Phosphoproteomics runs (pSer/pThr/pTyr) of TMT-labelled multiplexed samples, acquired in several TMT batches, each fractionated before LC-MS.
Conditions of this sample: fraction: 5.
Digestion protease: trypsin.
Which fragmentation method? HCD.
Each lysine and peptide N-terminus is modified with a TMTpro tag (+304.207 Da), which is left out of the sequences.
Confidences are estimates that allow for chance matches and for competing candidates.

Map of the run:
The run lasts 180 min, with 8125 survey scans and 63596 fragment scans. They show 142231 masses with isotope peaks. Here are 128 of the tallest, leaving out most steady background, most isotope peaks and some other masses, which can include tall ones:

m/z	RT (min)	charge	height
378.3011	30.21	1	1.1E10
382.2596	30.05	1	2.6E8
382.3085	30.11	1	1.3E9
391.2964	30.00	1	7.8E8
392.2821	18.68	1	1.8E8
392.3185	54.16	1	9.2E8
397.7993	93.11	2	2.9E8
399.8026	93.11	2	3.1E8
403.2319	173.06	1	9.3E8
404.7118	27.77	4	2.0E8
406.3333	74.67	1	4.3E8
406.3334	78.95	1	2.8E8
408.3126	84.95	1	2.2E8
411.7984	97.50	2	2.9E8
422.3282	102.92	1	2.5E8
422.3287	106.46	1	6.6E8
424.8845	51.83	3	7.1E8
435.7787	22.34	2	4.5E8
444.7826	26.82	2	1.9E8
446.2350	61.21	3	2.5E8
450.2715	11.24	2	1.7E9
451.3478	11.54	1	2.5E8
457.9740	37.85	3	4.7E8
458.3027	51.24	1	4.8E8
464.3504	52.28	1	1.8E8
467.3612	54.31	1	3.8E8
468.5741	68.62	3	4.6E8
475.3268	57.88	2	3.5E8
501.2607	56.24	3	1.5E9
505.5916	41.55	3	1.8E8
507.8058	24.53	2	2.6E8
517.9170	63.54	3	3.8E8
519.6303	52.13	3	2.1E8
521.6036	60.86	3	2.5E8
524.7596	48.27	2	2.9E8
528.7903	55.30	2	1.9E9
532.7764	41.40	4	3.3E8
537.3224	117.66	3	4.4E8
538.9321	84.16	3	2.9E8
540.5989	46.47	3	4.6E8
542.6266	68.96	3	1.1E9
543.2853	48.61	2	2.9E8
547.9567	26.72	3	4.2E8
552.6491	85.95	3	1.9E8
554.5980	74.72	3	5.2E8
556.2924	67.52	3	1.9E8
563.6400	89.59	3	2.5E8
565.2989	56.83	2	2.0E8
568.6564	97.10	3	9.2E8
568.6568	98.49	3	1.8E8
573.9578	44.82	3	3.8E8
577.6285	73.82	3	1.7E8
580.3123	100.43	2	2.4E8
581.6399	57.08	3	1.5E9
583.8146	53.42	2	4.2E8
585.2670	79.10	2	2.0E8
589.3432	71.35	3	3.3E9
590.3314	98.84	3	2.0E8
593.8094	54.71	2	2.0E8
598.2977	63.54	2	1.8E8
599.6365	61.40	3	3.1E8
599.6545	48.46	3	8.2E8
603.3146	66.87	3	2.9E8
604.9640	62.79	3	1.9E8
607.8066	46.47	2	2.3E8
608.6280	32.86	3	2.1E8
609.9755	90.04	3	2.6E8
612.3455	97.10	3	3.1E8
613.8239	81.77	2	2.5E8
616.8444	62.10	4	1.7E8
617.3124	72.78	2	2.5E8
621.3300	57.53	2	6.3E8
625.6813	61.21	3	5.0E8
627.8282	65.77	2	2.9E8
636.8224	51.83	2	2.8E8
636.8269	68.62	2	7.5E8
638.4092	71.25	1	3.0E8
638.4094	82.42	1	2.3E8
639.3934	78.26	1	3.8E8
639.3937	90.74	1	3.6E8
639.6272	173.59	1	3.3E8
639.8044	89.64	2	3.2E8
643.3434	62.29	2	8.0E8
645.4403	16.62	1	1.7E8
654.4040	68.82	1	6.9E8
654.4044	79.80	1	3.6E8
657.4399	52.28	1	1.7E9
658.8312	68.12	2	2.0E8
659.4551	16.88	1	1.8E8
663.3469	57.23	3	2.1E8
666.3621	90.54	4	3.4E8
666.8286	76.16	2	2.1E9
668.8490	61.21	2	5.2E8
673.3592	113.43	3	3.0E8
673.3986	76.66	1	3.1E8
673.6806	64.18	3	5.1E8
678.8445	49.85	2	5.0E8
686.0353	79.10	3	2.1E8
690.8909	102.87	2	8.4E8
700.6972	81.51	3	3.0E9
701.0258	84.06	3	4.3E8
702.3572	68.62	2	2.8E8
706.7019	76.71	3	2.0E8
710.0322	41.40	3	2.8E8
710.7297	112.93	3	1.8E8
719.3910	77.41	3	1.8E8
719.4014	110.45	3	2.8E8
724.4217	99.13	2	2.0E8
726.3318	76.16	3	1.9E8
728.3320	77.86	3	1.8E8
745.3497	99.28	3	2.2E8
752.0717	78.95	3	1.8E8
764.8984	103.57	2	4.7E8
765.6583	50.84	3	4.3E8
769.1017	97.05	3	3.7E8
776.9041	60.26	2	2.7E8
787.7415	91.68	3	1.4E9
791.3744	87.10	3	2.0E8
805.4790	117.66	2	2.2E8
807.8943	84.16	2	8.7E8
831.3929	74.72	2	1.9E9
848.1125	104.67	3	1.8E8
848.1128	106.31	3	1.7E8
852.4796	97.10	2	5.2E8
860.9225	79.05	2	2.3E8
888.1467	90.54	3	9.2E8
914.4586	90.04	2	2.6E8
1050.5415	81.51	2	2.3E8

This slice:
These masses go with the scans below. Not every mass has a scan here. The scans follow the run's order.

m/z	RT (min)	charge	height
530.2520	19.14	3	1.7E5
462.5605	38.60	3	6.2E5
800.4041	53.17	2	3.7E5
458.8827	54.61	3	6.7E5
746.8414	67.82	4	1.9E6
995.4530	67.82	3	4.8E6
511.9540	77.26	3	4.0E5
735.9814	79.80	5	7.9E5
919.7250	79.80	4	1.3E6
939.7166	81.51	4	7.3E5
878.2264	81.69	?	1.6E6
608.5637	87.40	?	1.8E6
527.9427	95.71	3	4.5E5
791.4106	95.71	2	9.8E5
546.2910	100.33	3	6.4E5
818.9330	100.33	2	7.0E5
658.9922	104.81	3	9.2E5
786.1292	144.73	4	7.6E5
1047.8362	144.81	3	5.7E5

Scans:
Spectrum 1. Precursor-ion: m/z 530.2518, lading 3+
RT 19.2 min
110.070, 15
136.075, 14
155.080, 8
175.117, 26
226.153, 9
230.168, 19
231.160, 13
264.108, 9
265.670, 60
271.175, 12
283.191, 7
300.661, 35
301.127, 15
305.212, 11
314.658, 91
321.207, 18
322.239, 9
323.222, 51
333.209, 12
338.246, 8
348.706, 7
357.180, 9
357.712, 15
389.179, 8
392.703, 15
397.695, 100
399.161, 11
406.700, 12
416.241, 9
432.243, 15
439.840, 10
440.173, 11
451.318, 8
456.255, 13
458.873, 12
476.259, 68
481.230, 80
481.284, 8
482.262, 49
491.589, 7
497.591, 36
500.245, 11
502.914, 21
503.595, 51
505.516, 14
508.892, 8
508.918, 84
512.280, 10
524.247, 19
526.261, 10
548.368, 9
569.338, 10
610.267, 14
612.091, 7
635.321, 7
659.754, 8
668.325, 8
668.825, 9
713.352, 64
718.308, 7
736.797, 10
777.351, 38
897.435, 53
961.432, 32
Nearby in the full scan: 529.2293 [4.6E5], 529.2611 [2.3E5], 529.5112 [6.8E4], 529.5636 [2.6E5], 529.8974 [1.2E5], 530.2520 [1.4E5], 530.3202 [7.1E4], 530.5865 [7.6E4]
Interpretation: RS[Phospho]PSPAAM[Oxidation]SER - 95%
Labelled peaks:
397.70	b4-H2O++
314.66	b2++
508.92	parent-CH4SO+++
713.35	y7-CH4SO+
265.67	b2-H3PO4++
897.44	y9-CH4SO+
777.35	y7+
497.59	parent-H3PO4+++
961.43	y9+
175.12	y1+
524.25	parent-H2O+++
357.71	b4-H3PO4++
231.16	b1++
406.70	b4++
305.21	cleaved tag
526.26	b7++
357.18	y7-CH4SO++
389.18	y7++

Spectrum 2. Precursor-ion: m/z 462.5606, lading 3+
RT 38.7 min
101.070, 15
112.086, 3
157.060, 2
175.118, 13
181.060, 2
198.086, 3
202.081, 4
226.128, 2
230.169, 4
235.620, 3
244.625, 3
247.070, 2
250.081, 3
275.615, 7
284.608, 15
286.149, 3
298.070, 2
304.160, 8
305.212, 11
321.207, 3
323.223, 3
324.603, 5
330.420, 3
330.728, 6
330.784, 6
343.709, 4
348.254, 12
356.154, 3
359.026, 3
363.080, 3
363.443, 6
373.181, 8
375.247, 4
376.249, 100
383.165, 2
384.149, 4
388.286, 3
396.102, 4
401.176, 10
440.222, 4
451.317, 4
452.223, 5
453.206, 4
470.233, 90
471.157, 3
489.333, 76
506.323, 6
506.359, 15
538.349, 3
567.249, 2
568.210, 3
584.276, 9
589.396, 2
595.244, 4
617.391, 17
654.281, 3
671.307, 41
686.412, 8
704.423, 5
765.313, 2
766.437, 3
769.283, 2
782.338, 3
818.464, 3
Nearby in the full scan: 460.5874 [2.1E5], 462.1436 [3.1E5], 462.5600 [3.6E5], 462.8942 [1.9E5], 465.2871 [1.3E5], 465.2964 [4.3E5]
Interpretation: ALQSNPS[Phospho]ER - 99%
Labelled peaks:
376.25	b1+
470.23	y4-H3PO4+
489.33	b2+
671.31	y6-H3PO4+
617.39	b3+
101.07	imm Q
284.61	y4++
175.12	y1+
348.25	a1+
305.21	cleaved tag
584.28	y5-H3PO4+
304.16	y2+
686.41	b4-H2O+
373.18	y3-H3PO4+
704.42	b4+
202.08	internal SN
112.09	imm R-NH3
818.46	b5+
286.15	y2-H2O+
568.21	y4+
235.62	y4-H3PO4++
471.16	y3+
589.40	a3+
769.28	y6+

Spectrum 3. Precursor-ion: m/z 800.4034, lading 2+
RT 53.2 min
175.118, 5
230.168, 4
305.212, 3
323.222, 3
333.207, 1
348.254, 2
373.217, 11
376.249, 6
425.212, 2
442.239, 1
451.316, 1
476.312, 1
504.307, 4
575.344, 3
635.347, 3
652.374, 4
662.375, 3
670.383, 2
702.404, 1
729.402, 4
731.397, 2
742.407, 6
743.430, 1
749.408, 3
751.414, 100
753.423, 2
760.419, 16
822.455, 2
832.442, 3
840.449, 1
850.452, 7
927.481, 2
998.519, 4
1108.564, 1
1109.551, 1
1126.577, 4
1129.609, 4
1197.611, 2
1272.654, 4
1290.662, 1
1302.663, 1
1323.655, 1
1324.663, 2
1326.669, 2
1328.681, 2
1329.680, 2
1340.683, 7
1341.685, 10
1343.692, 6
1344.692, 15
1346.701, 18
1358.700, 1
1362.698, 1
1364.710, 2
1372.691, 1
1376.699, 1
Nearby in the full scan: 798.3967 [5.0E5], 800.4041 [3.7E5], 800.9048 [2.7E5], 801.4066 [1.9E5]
Interpretation: AQASSTPLS[Phospho]PTR - 98%
Labelled peaks:
751.41	parent-H3PO4++
373.22	y3+
850.45	b6+
376.25	b1+
175.12	y1+
652.37	y6-H3PO4+
1129.61	b9-H3PO4+
998.52	y10-H3PO4+
504.31	b2+
1126.58	y11-H3PO4+
832.44	b6-H2O+
305.21	cleaved tag
575.34	b3+
749.41	b5+
662.38	b4+
348.25	a1+
927.48	y9-H3PO4+
731.40	b5-H2O+
822.46	a6+
753.42	y7-H3PO4+
840.45	y8-H3PO4+
442.24	y4-H3PO4+
476.31	a2+

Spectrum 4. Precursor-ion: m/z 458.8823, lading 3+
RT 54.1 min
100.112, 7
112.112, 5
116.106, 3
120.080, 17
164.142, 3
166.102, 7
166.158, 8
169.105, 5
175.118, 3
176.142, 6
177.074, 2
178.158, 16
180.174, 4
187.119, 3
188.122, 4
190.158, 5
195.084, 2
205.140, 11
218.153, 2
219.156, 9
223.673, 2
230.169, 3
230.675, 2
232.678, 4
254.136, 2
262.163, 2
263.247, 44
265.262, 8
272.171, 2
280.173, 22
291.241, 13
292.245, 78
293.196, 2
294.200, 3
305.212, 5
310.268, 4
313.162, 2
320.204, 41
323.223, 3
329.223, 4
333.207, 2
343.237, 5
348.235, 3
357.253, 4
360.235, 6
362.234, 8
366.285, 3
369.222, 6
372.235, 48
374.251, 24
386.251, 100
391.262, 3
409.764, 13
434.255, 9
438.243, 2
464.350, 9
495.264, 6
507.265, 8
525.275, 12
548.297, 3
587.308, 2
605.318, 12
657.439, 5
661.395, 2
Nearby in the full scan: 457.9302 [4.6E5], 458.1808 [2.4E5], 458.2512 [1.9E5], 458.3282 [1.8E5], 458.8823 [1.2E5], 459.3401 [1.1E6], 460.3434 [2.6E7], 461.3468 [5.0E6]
Interpretation: ENGFSS[Phospho]PPR - 60% or ENGFS[Phospho]SPPR - 25%
Labelled peaks, assuming the first:
120.08	imm F
605.32	b3+
525.28	y5-H3PO4+
434.26	b1+
369.22	y3+
305.21	cleaved tag
548.30	b2+
175.12	y1+
438.24	y4-H3PO4+
272.17	y2+
587.31	b3-H2O+

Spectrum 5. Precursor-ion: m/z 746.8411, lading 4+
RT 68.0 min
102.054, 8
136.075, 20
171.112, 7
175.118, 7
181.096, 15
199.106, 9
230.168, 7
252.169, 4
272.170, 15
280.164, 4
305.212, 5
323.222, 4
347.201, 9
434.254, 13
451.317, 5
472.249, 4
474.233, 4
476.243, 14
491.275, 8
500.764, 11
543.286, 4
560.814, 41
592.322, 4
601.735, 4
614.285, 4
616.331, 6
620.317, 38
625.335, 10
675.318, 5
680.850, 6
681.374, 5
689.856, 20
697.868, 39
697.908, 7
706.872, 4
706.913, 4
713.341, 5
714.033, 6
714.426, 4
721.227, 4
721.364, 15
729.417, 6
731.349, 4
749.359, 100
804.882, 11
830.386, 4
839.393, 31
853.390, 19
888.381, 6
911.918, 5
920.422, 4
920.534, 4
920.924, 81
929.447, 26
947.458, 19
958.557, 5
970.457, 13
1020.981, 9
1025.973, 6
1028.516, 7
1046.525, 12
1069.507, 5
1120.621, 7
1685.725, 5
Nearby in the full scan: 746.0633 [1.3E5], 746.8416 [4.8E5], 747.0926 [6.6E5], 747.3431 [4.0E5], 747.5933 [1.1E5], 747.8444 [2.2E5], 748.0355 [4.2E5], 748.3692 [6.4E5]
Interpretation: EGEEPTVYS[Phospho]DDEEPKDETAR - 99%
Labelled peaks:
749.36	b4+
920.92	y13-H3PO4++
560.81	y7++
620.32	b3+
839.39	y12-H3PO4++
929.45	b6-H2O+
689.86	y9++
136.08	imm Y
947.46	b6+
181.10	internal PT-H2O
721.36	a4+
476.24	y4+
970.46	y14-H3PO4++
434.25	b1+
1046.53	b7+
804.88	y11++
625.34	y8++
1020.98	y15-H3PO4++
199.11	internal PT
347.20	y3+
491.28	b2+
102.05	imm E
175.12	y1+
1120.62	y7+
1028.52	b7-H2O+
171.11	internal PT-CO
888.38	y12++
616.33	y8-H2O++
680.85	y9-H2O++
305.21	cleaved tag
1069.51	y16-H3PO4++
731.35	b4-H2O+
592.32	a3+

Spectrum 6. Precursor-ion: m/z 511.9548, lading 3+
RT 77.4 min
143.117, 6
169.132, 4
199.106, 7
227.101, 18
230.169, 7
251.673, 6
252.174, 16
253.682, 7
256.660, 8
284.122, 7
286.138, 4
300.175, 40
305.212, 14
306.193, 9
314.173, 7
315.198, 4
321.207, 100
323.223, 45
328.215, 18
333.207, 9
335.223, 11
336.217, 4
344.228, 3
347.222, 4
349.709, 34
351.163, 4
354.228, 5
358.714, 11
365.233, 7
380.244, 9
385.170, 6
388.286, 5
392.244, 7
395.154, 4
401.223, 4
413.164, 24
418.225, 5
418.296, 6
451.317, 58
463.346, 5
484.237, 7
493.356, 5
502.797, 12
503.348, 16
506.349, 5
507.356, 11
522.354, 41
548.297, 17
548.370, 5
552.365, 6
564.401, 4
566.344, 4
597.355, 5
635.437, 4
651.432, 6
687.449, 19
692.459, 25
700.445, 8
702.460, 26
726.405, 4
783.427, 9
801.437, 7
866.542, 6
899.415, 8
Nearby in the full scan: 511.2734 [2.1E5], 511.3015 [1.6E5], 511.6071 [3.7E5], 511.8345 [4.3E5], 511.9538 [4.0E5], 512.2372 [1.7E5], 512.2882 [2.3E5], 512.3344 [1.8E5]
Interpretation: SSS[Phospho]PVGLAK - 75% or SS[Phospho]SPVGLAK - 20%
Labelled peaks, assuming the first:
451.32	y1+
522.35	y2+
692.46	y4+
548.30	b3-H3PO4+
305.21	cleaved tag
899.42	b6+
392.24	b1+
801.44	b6-H3PO4+
635.44	y3+

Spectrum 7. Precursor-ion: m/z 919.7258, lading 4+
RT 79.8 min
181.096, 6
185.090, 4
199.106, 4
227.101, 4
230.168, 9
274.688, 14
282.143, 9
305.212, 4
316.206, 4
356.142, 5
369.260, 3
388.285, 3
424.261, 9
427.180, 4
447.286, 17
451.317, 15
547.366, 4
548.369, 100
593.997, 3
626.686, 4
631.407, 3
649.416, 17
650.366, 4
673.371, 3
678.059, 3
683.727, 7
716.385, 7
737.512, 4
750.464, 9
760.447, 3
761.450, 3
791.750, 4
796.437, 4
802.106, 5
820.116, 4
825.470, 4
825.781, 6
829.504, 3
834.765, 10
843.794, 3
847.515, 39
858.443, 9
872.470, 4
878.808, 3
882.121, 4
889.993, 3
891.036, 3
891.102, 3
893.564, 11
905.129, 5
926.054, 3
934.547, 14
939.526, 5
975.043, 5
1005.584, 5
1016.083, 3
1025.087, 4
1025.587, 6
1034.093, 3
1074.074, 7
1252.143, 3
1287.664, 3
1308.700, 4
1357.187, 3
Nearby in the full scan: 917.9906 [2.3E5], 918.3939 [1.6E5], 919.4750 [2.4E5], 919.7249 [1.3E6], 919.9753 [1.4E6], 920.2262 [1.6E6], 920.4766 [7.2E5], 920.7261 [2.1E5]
Interpretation: KSS[Phospho]PKEEVAS[Phospho]EPEEAASPTTPK - 85% or KS[Phospho]SPKEEVAS[Phospho]EPEEAASPTTPK - 10%
Labelled peaks, assuming the first:
548.37	y2+
847.52	y5+
649.42	y3+
447.29	b3-H3PO4++
451.32	y1+
934.55	y6+
274.69	y2++
893.56	b3-H3PO4+
424.26	y5++
750.46	y4+
1074.07	b11-H3PO4++
716.39	y11++
181.10	internal PT-H2O
975.04	b9++
356.14	internal EPE
939.53	b8++
1005.58	y7+
427.18	internal PEEA
737.51	b1+
199.11	internal PT
305.21	cleaved tag
650.37	b9+++
227.10	internal EP
316.21	y3-H2O++
626.69	b8+++
825.47	b6++
185.09	internal SP
631.41	y3-H2O+
891.10	b15+++
829.50	y5-H2O+
369.26	b1++
889.99	b7++
926.05	b9-H3PO4++

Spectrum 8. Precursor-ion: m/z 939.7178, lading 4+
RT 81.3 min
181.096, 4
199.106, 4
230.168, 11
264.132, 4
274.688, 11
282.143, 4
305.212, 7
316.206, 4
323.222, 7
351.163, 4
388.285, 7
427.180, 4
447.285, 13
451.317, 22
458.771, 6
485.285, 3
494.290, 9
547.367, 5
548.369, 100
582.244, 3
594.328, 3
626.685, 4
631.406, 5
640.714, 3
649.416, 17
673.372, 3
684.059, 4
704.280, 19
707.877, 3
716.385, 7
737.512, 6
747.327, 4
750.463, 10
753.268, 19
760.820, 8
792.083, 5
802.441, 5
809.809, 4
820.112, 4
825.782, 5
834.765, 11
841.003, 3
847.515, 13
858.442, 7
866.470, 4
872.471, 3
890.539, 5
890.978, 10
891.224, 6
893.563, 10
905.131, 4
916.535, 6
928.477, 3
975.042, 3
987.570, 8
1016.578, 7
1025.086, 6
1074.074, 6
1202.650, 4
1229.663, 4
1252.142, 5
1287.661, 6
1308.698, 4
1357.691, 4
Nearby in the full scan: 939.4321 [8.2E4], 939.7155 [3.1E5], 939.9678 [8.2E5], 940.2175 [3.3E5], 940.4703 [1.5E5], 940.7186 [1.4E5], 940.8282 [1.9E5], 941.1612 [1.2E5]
Relative to scan 7, the neutral mass is about 79.97 Da heavier. Shared peaks include scan 7's b8+++, b9++, y1+, y2+, y2++, y3+, y4+ and y5+.
Interpretation: KSS[Phospho]PKEEVAS[Phospho]EPEEAAS[Phospho]PTTPK - 85% or KS[Phospho]SPKEEVAS[Phospho]EPEEAAS[Phospho]PTTPK - 10%
Labelled peaks, assuming the first:
548.37	y2+
451.32	y1+
649.42	y3+
847.52	y5+
447.29	b3-H3PO4++
274.69	y2++
750.46	y4+
893.56	b3-H3PO4+
494.29	y7-H3PO4++
987.57	y7-H3PO4+
305.21	cleaved tag
458.77	y6-H3PO4++
737.51	b1+
1074.07	b11-H3PO4++
916.54	y6-H3PO4+
631.41	y3-H2O+
890.54	b8-H3PO4++
316.21	y3-H2O++
626.69	b8+++
199.11	internal PT
427.18	internal PEEA
181.10	internal PT-H2O
841.00	b7-H3PO4++
975.04	b9++
594.33	y9-H3PO4++

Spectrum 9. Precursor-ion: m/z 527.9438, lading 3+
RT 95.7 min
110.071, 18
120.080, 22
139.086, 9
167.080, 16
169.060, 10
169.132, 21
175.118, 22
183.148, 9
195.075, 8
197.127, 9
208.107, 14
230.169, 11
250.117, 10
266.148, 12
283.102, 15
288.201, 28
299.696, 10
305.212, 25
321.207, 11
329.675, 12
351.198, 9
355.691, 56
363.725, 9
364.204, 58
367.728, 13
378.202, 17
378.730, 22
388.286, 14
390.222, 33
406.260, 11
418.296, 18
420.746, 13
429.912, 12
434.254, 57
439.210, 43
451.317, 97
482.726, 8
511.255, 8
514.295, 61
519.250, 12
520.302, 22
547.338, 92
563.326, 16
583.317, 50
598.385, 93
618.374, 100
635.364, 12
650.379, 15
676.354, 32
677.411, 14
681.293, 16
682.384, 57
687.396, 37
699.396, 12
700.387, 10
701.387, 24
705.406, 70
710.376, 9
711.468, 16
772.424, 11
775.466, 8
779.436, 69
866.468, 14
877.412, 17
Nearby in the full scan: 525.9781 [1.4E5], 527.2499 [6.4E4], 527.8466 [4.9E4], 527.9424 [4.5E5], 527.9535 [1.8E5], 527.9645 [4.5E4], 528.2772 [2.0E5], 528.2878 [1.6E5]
Interpretation: ELASPVS[Phospho]PELR - 99%
Labelled peaks:
618.37	b3+
547.34	b2+
705.41	b4+
779.44	y7-H3PO4+
514.30	y4+
434.25	b1+
682.38	y6-H3PO4+
583.32	y5-H3PO4+
439.21	y7++
687.40	b4-H2O+
390.22	y7-H3PO4++
288.20	y2+
305.21	cleaved tag
175.12	y1+
169.13	internal PV-CO
877.41	y7+
681.29	y5+
866.47	y8-H3PO4+
677.41	a4+
406.26	a1+
197.13	internal PV
482.73	y8++

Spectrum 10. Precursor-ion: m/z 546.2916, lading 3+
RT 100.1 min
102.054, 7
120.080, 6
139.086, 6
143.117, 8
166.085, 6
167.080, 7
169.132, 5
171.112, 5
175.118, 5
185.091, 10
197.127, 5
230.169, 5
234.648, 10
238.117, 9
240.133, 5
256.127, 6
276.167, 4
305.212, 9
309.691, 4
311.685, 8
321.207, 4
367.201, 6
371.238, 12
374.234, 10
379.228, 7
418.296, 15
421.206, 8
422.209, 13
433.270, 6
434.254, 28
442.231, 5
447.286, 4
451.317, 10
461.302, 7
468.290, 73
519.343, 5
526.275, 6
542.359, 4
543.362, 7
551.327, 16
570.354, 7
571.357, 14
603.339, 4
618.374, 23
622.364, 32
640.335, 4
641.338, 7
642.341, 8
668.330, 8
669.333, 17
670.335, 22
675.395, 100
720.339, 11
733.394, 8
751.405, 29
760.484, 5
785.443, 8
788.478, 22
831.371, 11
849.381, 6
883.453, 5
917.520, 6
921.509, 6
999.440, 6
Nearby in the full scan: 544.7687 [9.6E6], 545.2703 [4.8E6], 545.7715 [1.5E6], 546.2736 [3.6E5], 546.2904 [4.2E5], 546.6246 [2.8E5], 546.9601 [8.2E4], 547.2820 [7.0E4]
Interpretation: EIAGLEAT[Phospho]PPVR - 99%
Labelled peaks:
675.40	b4+
468.29	y4+
622.36	y6-H3PO4+
751.41	y7-H3PO4+
434.25	b1+
618.37	b3+
788.48	b5+
551.33	y5-H3PO4+
371.24	y3+
831.37	y7-H2O+
720.34	y6+
234.65	y4++
305.21	cleaved tag
311.69	y6-H3PO4++
143.12	internal GL-CO
102.05	imm E
849.38	y7+
917.52	b6+
921.51	y9-H3PO4+
519.34	a2+
175.12	y1+
197.13	internal PV
169.13	internal PV-CO
760.48	a5+
171.11	internal GL
276.17	y5-H3PO4++

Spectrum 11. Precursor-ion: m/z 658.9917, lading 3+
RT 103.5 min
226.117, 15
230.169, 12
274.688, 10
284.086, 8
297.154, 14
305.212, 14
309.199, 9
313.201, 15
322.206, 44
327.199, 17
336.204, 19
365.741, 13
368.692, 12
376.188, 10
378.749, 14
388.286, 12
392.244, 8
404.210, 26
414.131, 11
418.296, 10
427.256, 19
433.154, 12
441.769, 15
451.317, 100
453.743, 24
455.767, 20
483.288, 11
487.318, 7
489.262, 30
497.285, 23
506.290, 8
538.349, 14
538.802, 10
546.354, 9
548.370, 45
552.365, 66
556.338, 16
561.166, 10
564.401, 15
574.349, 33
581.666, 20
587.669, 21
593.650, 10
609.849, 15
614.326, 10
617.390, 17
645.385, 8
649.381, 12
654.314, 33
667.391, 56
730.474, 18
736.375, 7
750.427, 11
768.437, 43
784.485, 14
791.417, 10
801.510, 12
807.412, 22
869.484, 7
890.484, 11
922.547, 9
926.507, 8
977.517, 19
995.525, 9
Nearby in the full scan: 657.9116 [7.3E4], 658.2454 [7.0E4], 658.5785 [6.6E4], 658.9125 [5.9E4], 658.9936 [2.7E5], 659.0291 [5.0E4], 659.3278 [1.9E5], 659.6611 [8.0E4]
Interpretation: SLS[Phospho]PLS[Phospho]GTTDTK - 70% or S[Phospho]LSPLS[Phospho]GTTDTK - 10%
Labelled peaks, assuming the first:
451.32	y1+
552.37	y2+
667.39	y3+
768.44	y4+
574.35	b3-H3PO4+
654.31	b3-H2O+
784.49	b5-H3PO4+
305.21	cleaved tag
649.38	y3-H2O+
750.43	y4-H2O+
995.53	y7-H3PO4+
926.51	y6+
392.24	b1+
869.48	y5+
487.32	b2-H2O+

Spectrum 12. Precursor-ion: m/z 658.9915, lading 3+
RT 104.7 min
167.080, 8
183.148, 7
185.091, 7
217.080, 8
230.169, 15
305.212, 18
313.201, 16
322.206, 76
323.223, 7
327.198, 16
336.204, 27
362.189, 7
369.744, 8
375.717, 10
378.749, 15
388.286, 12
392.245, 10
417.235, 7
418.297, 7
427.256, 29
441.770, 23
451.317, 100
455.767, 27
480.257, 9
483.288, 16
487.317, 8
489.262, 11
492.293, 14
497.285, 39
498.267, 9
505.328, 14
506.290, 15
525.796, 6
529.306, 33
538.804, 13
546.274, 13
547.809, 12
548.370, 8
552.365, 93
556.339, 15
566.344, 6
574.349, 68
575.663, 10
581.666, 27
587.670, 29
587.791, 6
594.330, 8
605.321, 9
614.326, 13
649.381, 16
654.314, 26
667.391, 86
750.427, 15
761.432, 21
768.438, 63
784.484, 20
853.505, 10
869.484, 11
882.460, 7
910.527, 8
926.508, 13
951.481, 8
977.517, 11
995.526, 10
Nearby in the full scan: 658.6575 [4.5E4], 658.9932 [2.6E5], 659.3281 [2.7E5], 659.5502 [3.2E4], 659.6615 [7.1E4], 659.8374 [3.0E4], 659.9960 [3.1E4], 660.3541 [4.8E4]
Interpretation: SLS[Phospho]PLS[Phospho]GTTDTK - 98%
Labelled peaks:
451.32	y1+
552.37	y2+
667.39	y3+
574.35	b3-H3PO4+
768.44	y4+
654.31	b3-H2O+
784.48	b5-H3PO4+
305.21	cleaved tag
649.38	y3-H2O+
750.43	y4-H2O+
505.33	b2+
926.51	y6+
869.48	y5+
375.72	y4-H2O++
392.25	b1+
995.53	y7-H3PO4+
498.27	y7-H3PO4++
217.08	internal TD
487.32	b2-H2O+
951.48	b6-H3PO4+
882.46	b5+

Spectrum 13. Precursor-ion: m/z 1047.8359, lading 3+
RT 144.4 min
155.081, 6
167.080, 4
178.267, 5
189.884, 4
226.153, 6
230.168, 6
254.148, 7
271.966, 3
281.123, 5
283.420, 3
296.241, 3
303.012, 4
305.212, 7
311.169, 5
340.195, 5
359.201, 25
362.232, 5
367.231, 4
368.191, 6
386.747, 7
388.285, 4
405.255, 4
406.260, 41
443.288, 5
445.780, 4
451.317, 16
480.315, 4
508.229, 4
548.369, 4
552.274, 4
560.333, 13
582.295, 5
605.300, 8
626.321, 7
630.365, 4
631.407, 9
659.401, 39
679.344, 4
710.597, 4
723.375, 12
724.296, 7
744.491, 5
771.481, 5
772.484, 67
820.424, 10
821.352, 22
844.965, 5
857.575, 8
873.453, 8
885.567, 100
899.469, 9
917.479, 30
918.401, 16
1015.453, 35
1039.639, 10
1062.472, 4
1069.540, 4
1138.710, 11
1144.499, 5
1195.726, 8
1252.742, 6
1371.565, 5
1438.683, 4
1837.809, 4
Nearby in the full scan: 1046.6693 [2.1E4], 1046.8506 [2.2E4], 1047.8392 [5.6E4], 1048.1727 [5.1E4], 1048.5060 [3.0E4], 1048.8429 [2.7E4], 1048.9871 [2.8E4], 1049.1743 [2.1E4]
Interpretation: TPGVLLPGVGGPSAFGM[Oxidation]TS[Phospho]PPPPTS[Phospho]PSR - 75% or TPGVLLPGVGGPS[Phospho]AFGM[Oxidation]TSPPPPTS[Phospho]PSR - 10% or TPGVLLPGVGGPSAFGM[Oxidation]T[Phospho]SPPPPTS[Phospho]PSR - 5%
Labelled peaks, assuming the first:
885.57	b6+
772.48	b5+
406.26	b1+
659.40	b4+
1015.45	y9+
917.48	y9-H3PO4+
359.20	y3+
821.35	y7+
918.40	y8+
560.33	b3+
723.38	y7-H3PO4+
1138.71	b9+
1039.64	b8+
820.42	y8-H3PO4+
631.41	a4+
857.58	a6+
1195.73	b10+
626.32	y6-H3PO4+
254.15	internal PGV
724.30	y6+
305.21	cleaved tag
1252.74	b11+
155.08	internal PG
368.19	internal PGVGG
311.17	internal PGVG
744.49	a5+
480.32	internal PGVLL
508.23	y9++
367.23	internal PGVL

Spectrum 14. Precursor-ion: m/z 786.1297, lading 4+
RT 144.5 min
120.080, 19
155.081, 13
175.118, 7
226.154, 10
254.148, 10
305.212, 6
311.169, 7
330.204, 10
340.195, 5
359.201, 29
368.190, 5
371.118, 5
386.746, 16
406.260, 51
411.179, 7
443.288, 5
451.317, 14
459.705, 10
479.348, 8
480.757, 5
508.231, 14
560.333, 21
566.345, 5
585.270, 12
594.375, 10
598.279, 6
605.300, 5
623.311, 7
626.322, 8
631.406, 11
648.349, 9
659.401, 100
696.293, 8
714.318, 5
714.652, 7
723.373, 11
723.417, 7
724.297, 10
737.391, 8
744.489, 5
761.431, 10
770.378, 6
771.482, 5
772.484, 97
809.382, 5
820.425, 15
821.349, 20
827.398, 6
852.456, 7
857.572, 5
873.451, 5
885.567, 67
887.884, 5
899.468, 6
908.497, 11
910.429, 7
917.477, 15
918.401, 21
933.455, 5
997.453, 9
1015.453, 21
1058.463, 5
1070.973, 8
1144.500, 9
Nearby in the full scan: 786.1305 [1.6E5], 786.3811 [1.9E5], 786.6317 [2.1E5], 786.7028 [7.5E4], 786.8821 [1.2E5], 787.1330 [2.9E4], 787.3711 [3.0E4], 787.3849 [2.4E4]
Interpretation: TPGVLLPGVGGPSAFGM[Oxidation]TS[Phospho]PPPPTS[Phospho]PSR - 65% or TPGVLLPGVGGPS[Phospho]AFGM[Oxidation]TSPPPPTS[Phospho]PSR - 10% or TPGVLLPGVGGPSAFGM[Oxidation]T[Phospho]SPPPPTS[Phospho]PSR - 5% or TPGVLLPGVGGPSAFGM[Oxidation]TS[Phospho]PPPPT[Phospho]SPSR - 5%
Labelled peaks, assuming the first:
659.40	b4+
772.48	b5+
885.57	b6+
406.26	b1+
359.20	y3+
1015.45	y9+
560.33	b3+
918.40	y8+
821.35	y7+
120.08	imm F
917.48	y9-H3PO4+
820.43	y8-H3PO4+
508.23	y9++
155.08	internal PG
631.41	a4+
723.37	y7-H3PO4+
459.71	y8++
254.15	internal PGV
724.30	y6+
997.45	y9-H2O+
626.32	y6-H3PO4+
175.12	y1+
311.17	internal PGVG
411.18	y7++
305.21	cleaved tag
368.19	internal PGVGG
744.49	a5+
857.57	a6+

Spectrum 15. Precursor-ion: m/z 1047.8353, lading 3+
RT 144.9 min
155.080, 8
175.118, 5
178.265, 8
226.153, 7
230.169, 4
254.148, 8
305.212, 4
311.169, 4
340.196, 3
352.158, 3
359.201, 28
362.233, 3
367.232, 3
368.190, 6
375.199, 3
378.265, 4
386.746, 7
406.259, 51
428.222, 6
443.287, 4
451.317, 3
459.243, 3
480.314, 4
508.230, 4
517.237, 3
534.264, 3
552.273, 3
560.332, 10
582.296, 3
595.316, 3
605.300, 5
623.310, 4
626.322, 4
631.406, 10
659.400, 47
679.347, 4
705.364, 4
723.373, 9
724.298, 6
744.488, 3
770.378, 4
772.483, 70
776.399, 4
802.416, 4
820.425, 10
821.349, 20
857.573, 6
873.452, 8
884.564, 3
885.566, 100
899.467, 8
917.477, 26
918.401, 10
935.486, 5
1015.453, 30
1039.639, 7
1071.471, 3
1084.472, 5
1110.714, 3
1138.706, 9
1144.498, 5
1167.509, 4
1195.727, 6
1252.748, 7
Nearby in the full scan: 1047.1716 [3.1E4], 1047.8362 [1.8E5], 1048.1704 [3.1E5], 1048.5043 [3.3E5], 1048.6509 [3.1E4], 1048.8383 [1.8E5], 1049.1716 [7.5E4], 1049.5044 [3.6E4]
Interpretation: TPGVLLPGVGGPSAFGM[Oxidation]TS[Phospho]PPPPTS[Phospho]PSR - 95%
Labelled peaks:
885.57	b6+
772.48	b5+
406.26	b1+
659.40	b4+
1015.45	y9+
359.20	y3+
917.48	y9-H3PO4+
821.35	y7+
560.33	b3+
820.43	y8-H3PO4+
631.41	a4+
918.40	y8+
1138.71	b9+
723.37	y7-H3PO4+
155.08	internal PG
254.15	internal PGV
1039.64	b8+
1252.75	b11+
1195.73	b10+
857.57	a6+
428.22	y4-H3PO4+
368.19	internal PGVGG
724.30	y6+
1084.47	y10-H3PO4+
175.12	y1+
311.17	internal PGVG
626.32	y6-H3PO4+
305.21	cleaved tag
508.23	y9++
378.27	a1+
480.31	internal PGVLL
367.23	internal PGVL
459.24	y9-H3PO4++
1110.71	a9+
744.49	a5+

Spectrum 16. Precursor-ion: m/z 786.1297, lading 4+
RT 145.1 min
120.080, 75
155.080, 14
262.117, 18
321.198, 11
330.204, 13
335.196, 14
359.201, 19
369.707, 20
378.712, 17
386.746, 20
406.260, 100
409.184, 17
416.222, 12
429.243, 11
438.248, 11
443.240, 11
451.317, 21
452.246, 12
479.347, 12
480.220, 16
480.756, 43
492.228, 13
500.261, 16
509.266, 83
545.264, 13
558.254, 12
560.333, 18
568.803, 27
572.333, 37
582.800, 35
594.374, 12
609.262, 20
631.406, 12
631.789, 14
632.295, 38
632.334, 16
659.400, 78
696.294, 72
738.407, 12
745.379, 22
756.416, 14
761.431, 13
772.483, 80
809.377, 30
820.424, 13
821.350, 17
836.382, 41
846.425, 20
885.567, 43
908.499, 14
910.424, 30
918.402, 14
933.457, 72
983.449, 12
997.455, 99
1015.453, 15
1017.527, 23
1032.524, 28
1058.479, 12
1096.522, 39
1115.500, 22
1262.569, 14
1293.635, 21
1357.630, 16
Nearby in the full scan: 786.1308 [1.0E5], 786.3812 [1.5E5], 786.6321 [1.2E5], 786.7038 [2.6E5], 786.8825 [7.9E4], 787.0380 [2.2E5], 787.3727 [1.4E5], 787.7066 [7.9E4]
Same neutral mass as scan 15, in a different charge state and at about the same time. Shared peaks include that scan's b3+, b4+, b5+, b6+, y3+, y7+, y8+ and y9+.
Interpretation: TPGVLLPGVGGPSAFGM[Oxidation]TS[Phospho]PPPPTS[Phospho]PSR - 60% or TPGVLLPGVGGPSAFGM[Oxidation]T[Phospho]SPPPPTS[Phospho]PSR - 10% or TPGVLLPGVGGPSAFGM[Oxidation]TS[Phospho]PPPPT[Phospho]SPSR - 10% or TPGVLLPGVGGPS[Phospho]AFGM[Oxidation]TSPPPPTS[Phospho]PSR - 5%
Labelled peaks, assuming the first:
406.26	b1+
772.48	b5+
659.40	b4+
120.08	imm F
885.57	b6+
359.20	y3+
560.33	b3+
821.35	y7+
1015.45	y9+
918.40	y8+
820.42	y8-H3PO4+
631.41	a4+

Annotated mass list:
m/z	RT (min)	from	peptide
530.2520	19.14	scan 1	RS[Phospho]PSPAAM[Oxidation]SER
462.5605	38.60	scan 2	ALQSNPS[Phospho]ER
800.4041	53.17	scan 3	AQASSTPLS[Phospho]PTR
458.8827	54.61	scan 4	ENGFSS[Phospho]PPR (site uncertain)
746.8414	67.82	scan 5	EGEEPTVYS[Phospho]DDEEPKDETAR
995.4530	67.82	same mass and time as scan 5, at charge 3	EGEEPTVYS[Phospho]DDEEPKDETAR
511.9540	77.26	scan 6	SSS[Phospho]PVGLAK (site uncertain)
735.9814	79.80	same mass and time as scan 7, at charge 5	KSS[Phospho]PKEEVAS[Phospho]EPEEAASPTTPK (site uncertain)
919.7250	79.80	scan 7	KSS[Phospho]PKEEVAS[Phospho]EPEEAASPTTPK (site uncertain)
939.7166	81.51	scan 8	KSS[Phospho]PKEEVAS[Phospho]EPEEAAS[Phospho]PTTPK (site uncertain)
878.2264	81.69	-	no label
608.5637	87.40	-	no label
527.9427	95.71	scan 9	ELASPVS[Phospho]PELR
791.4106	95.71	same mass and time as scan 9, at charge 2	ELASPVS[Phospho]PELR
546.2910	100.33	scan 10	EIAGLEAT[Phospho]PPVR
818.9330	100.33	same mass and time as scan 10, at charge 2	EIAGLEAT[Phospho]PPVR
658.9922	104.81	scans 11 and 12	SLS[Phospho]PLS[Phospho]GTTDTK
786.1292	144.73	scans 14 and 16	TPGVLLPGVGGPSAFGM[Oxidation]TS[Phospho]PPPPTS[Phospho]PSR (site uncertain)
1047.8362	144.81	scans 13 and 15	TPGVLLPGVGGPSAFGM[Oxidation]TS[Phospho]PPPPTS[Phospho]PSR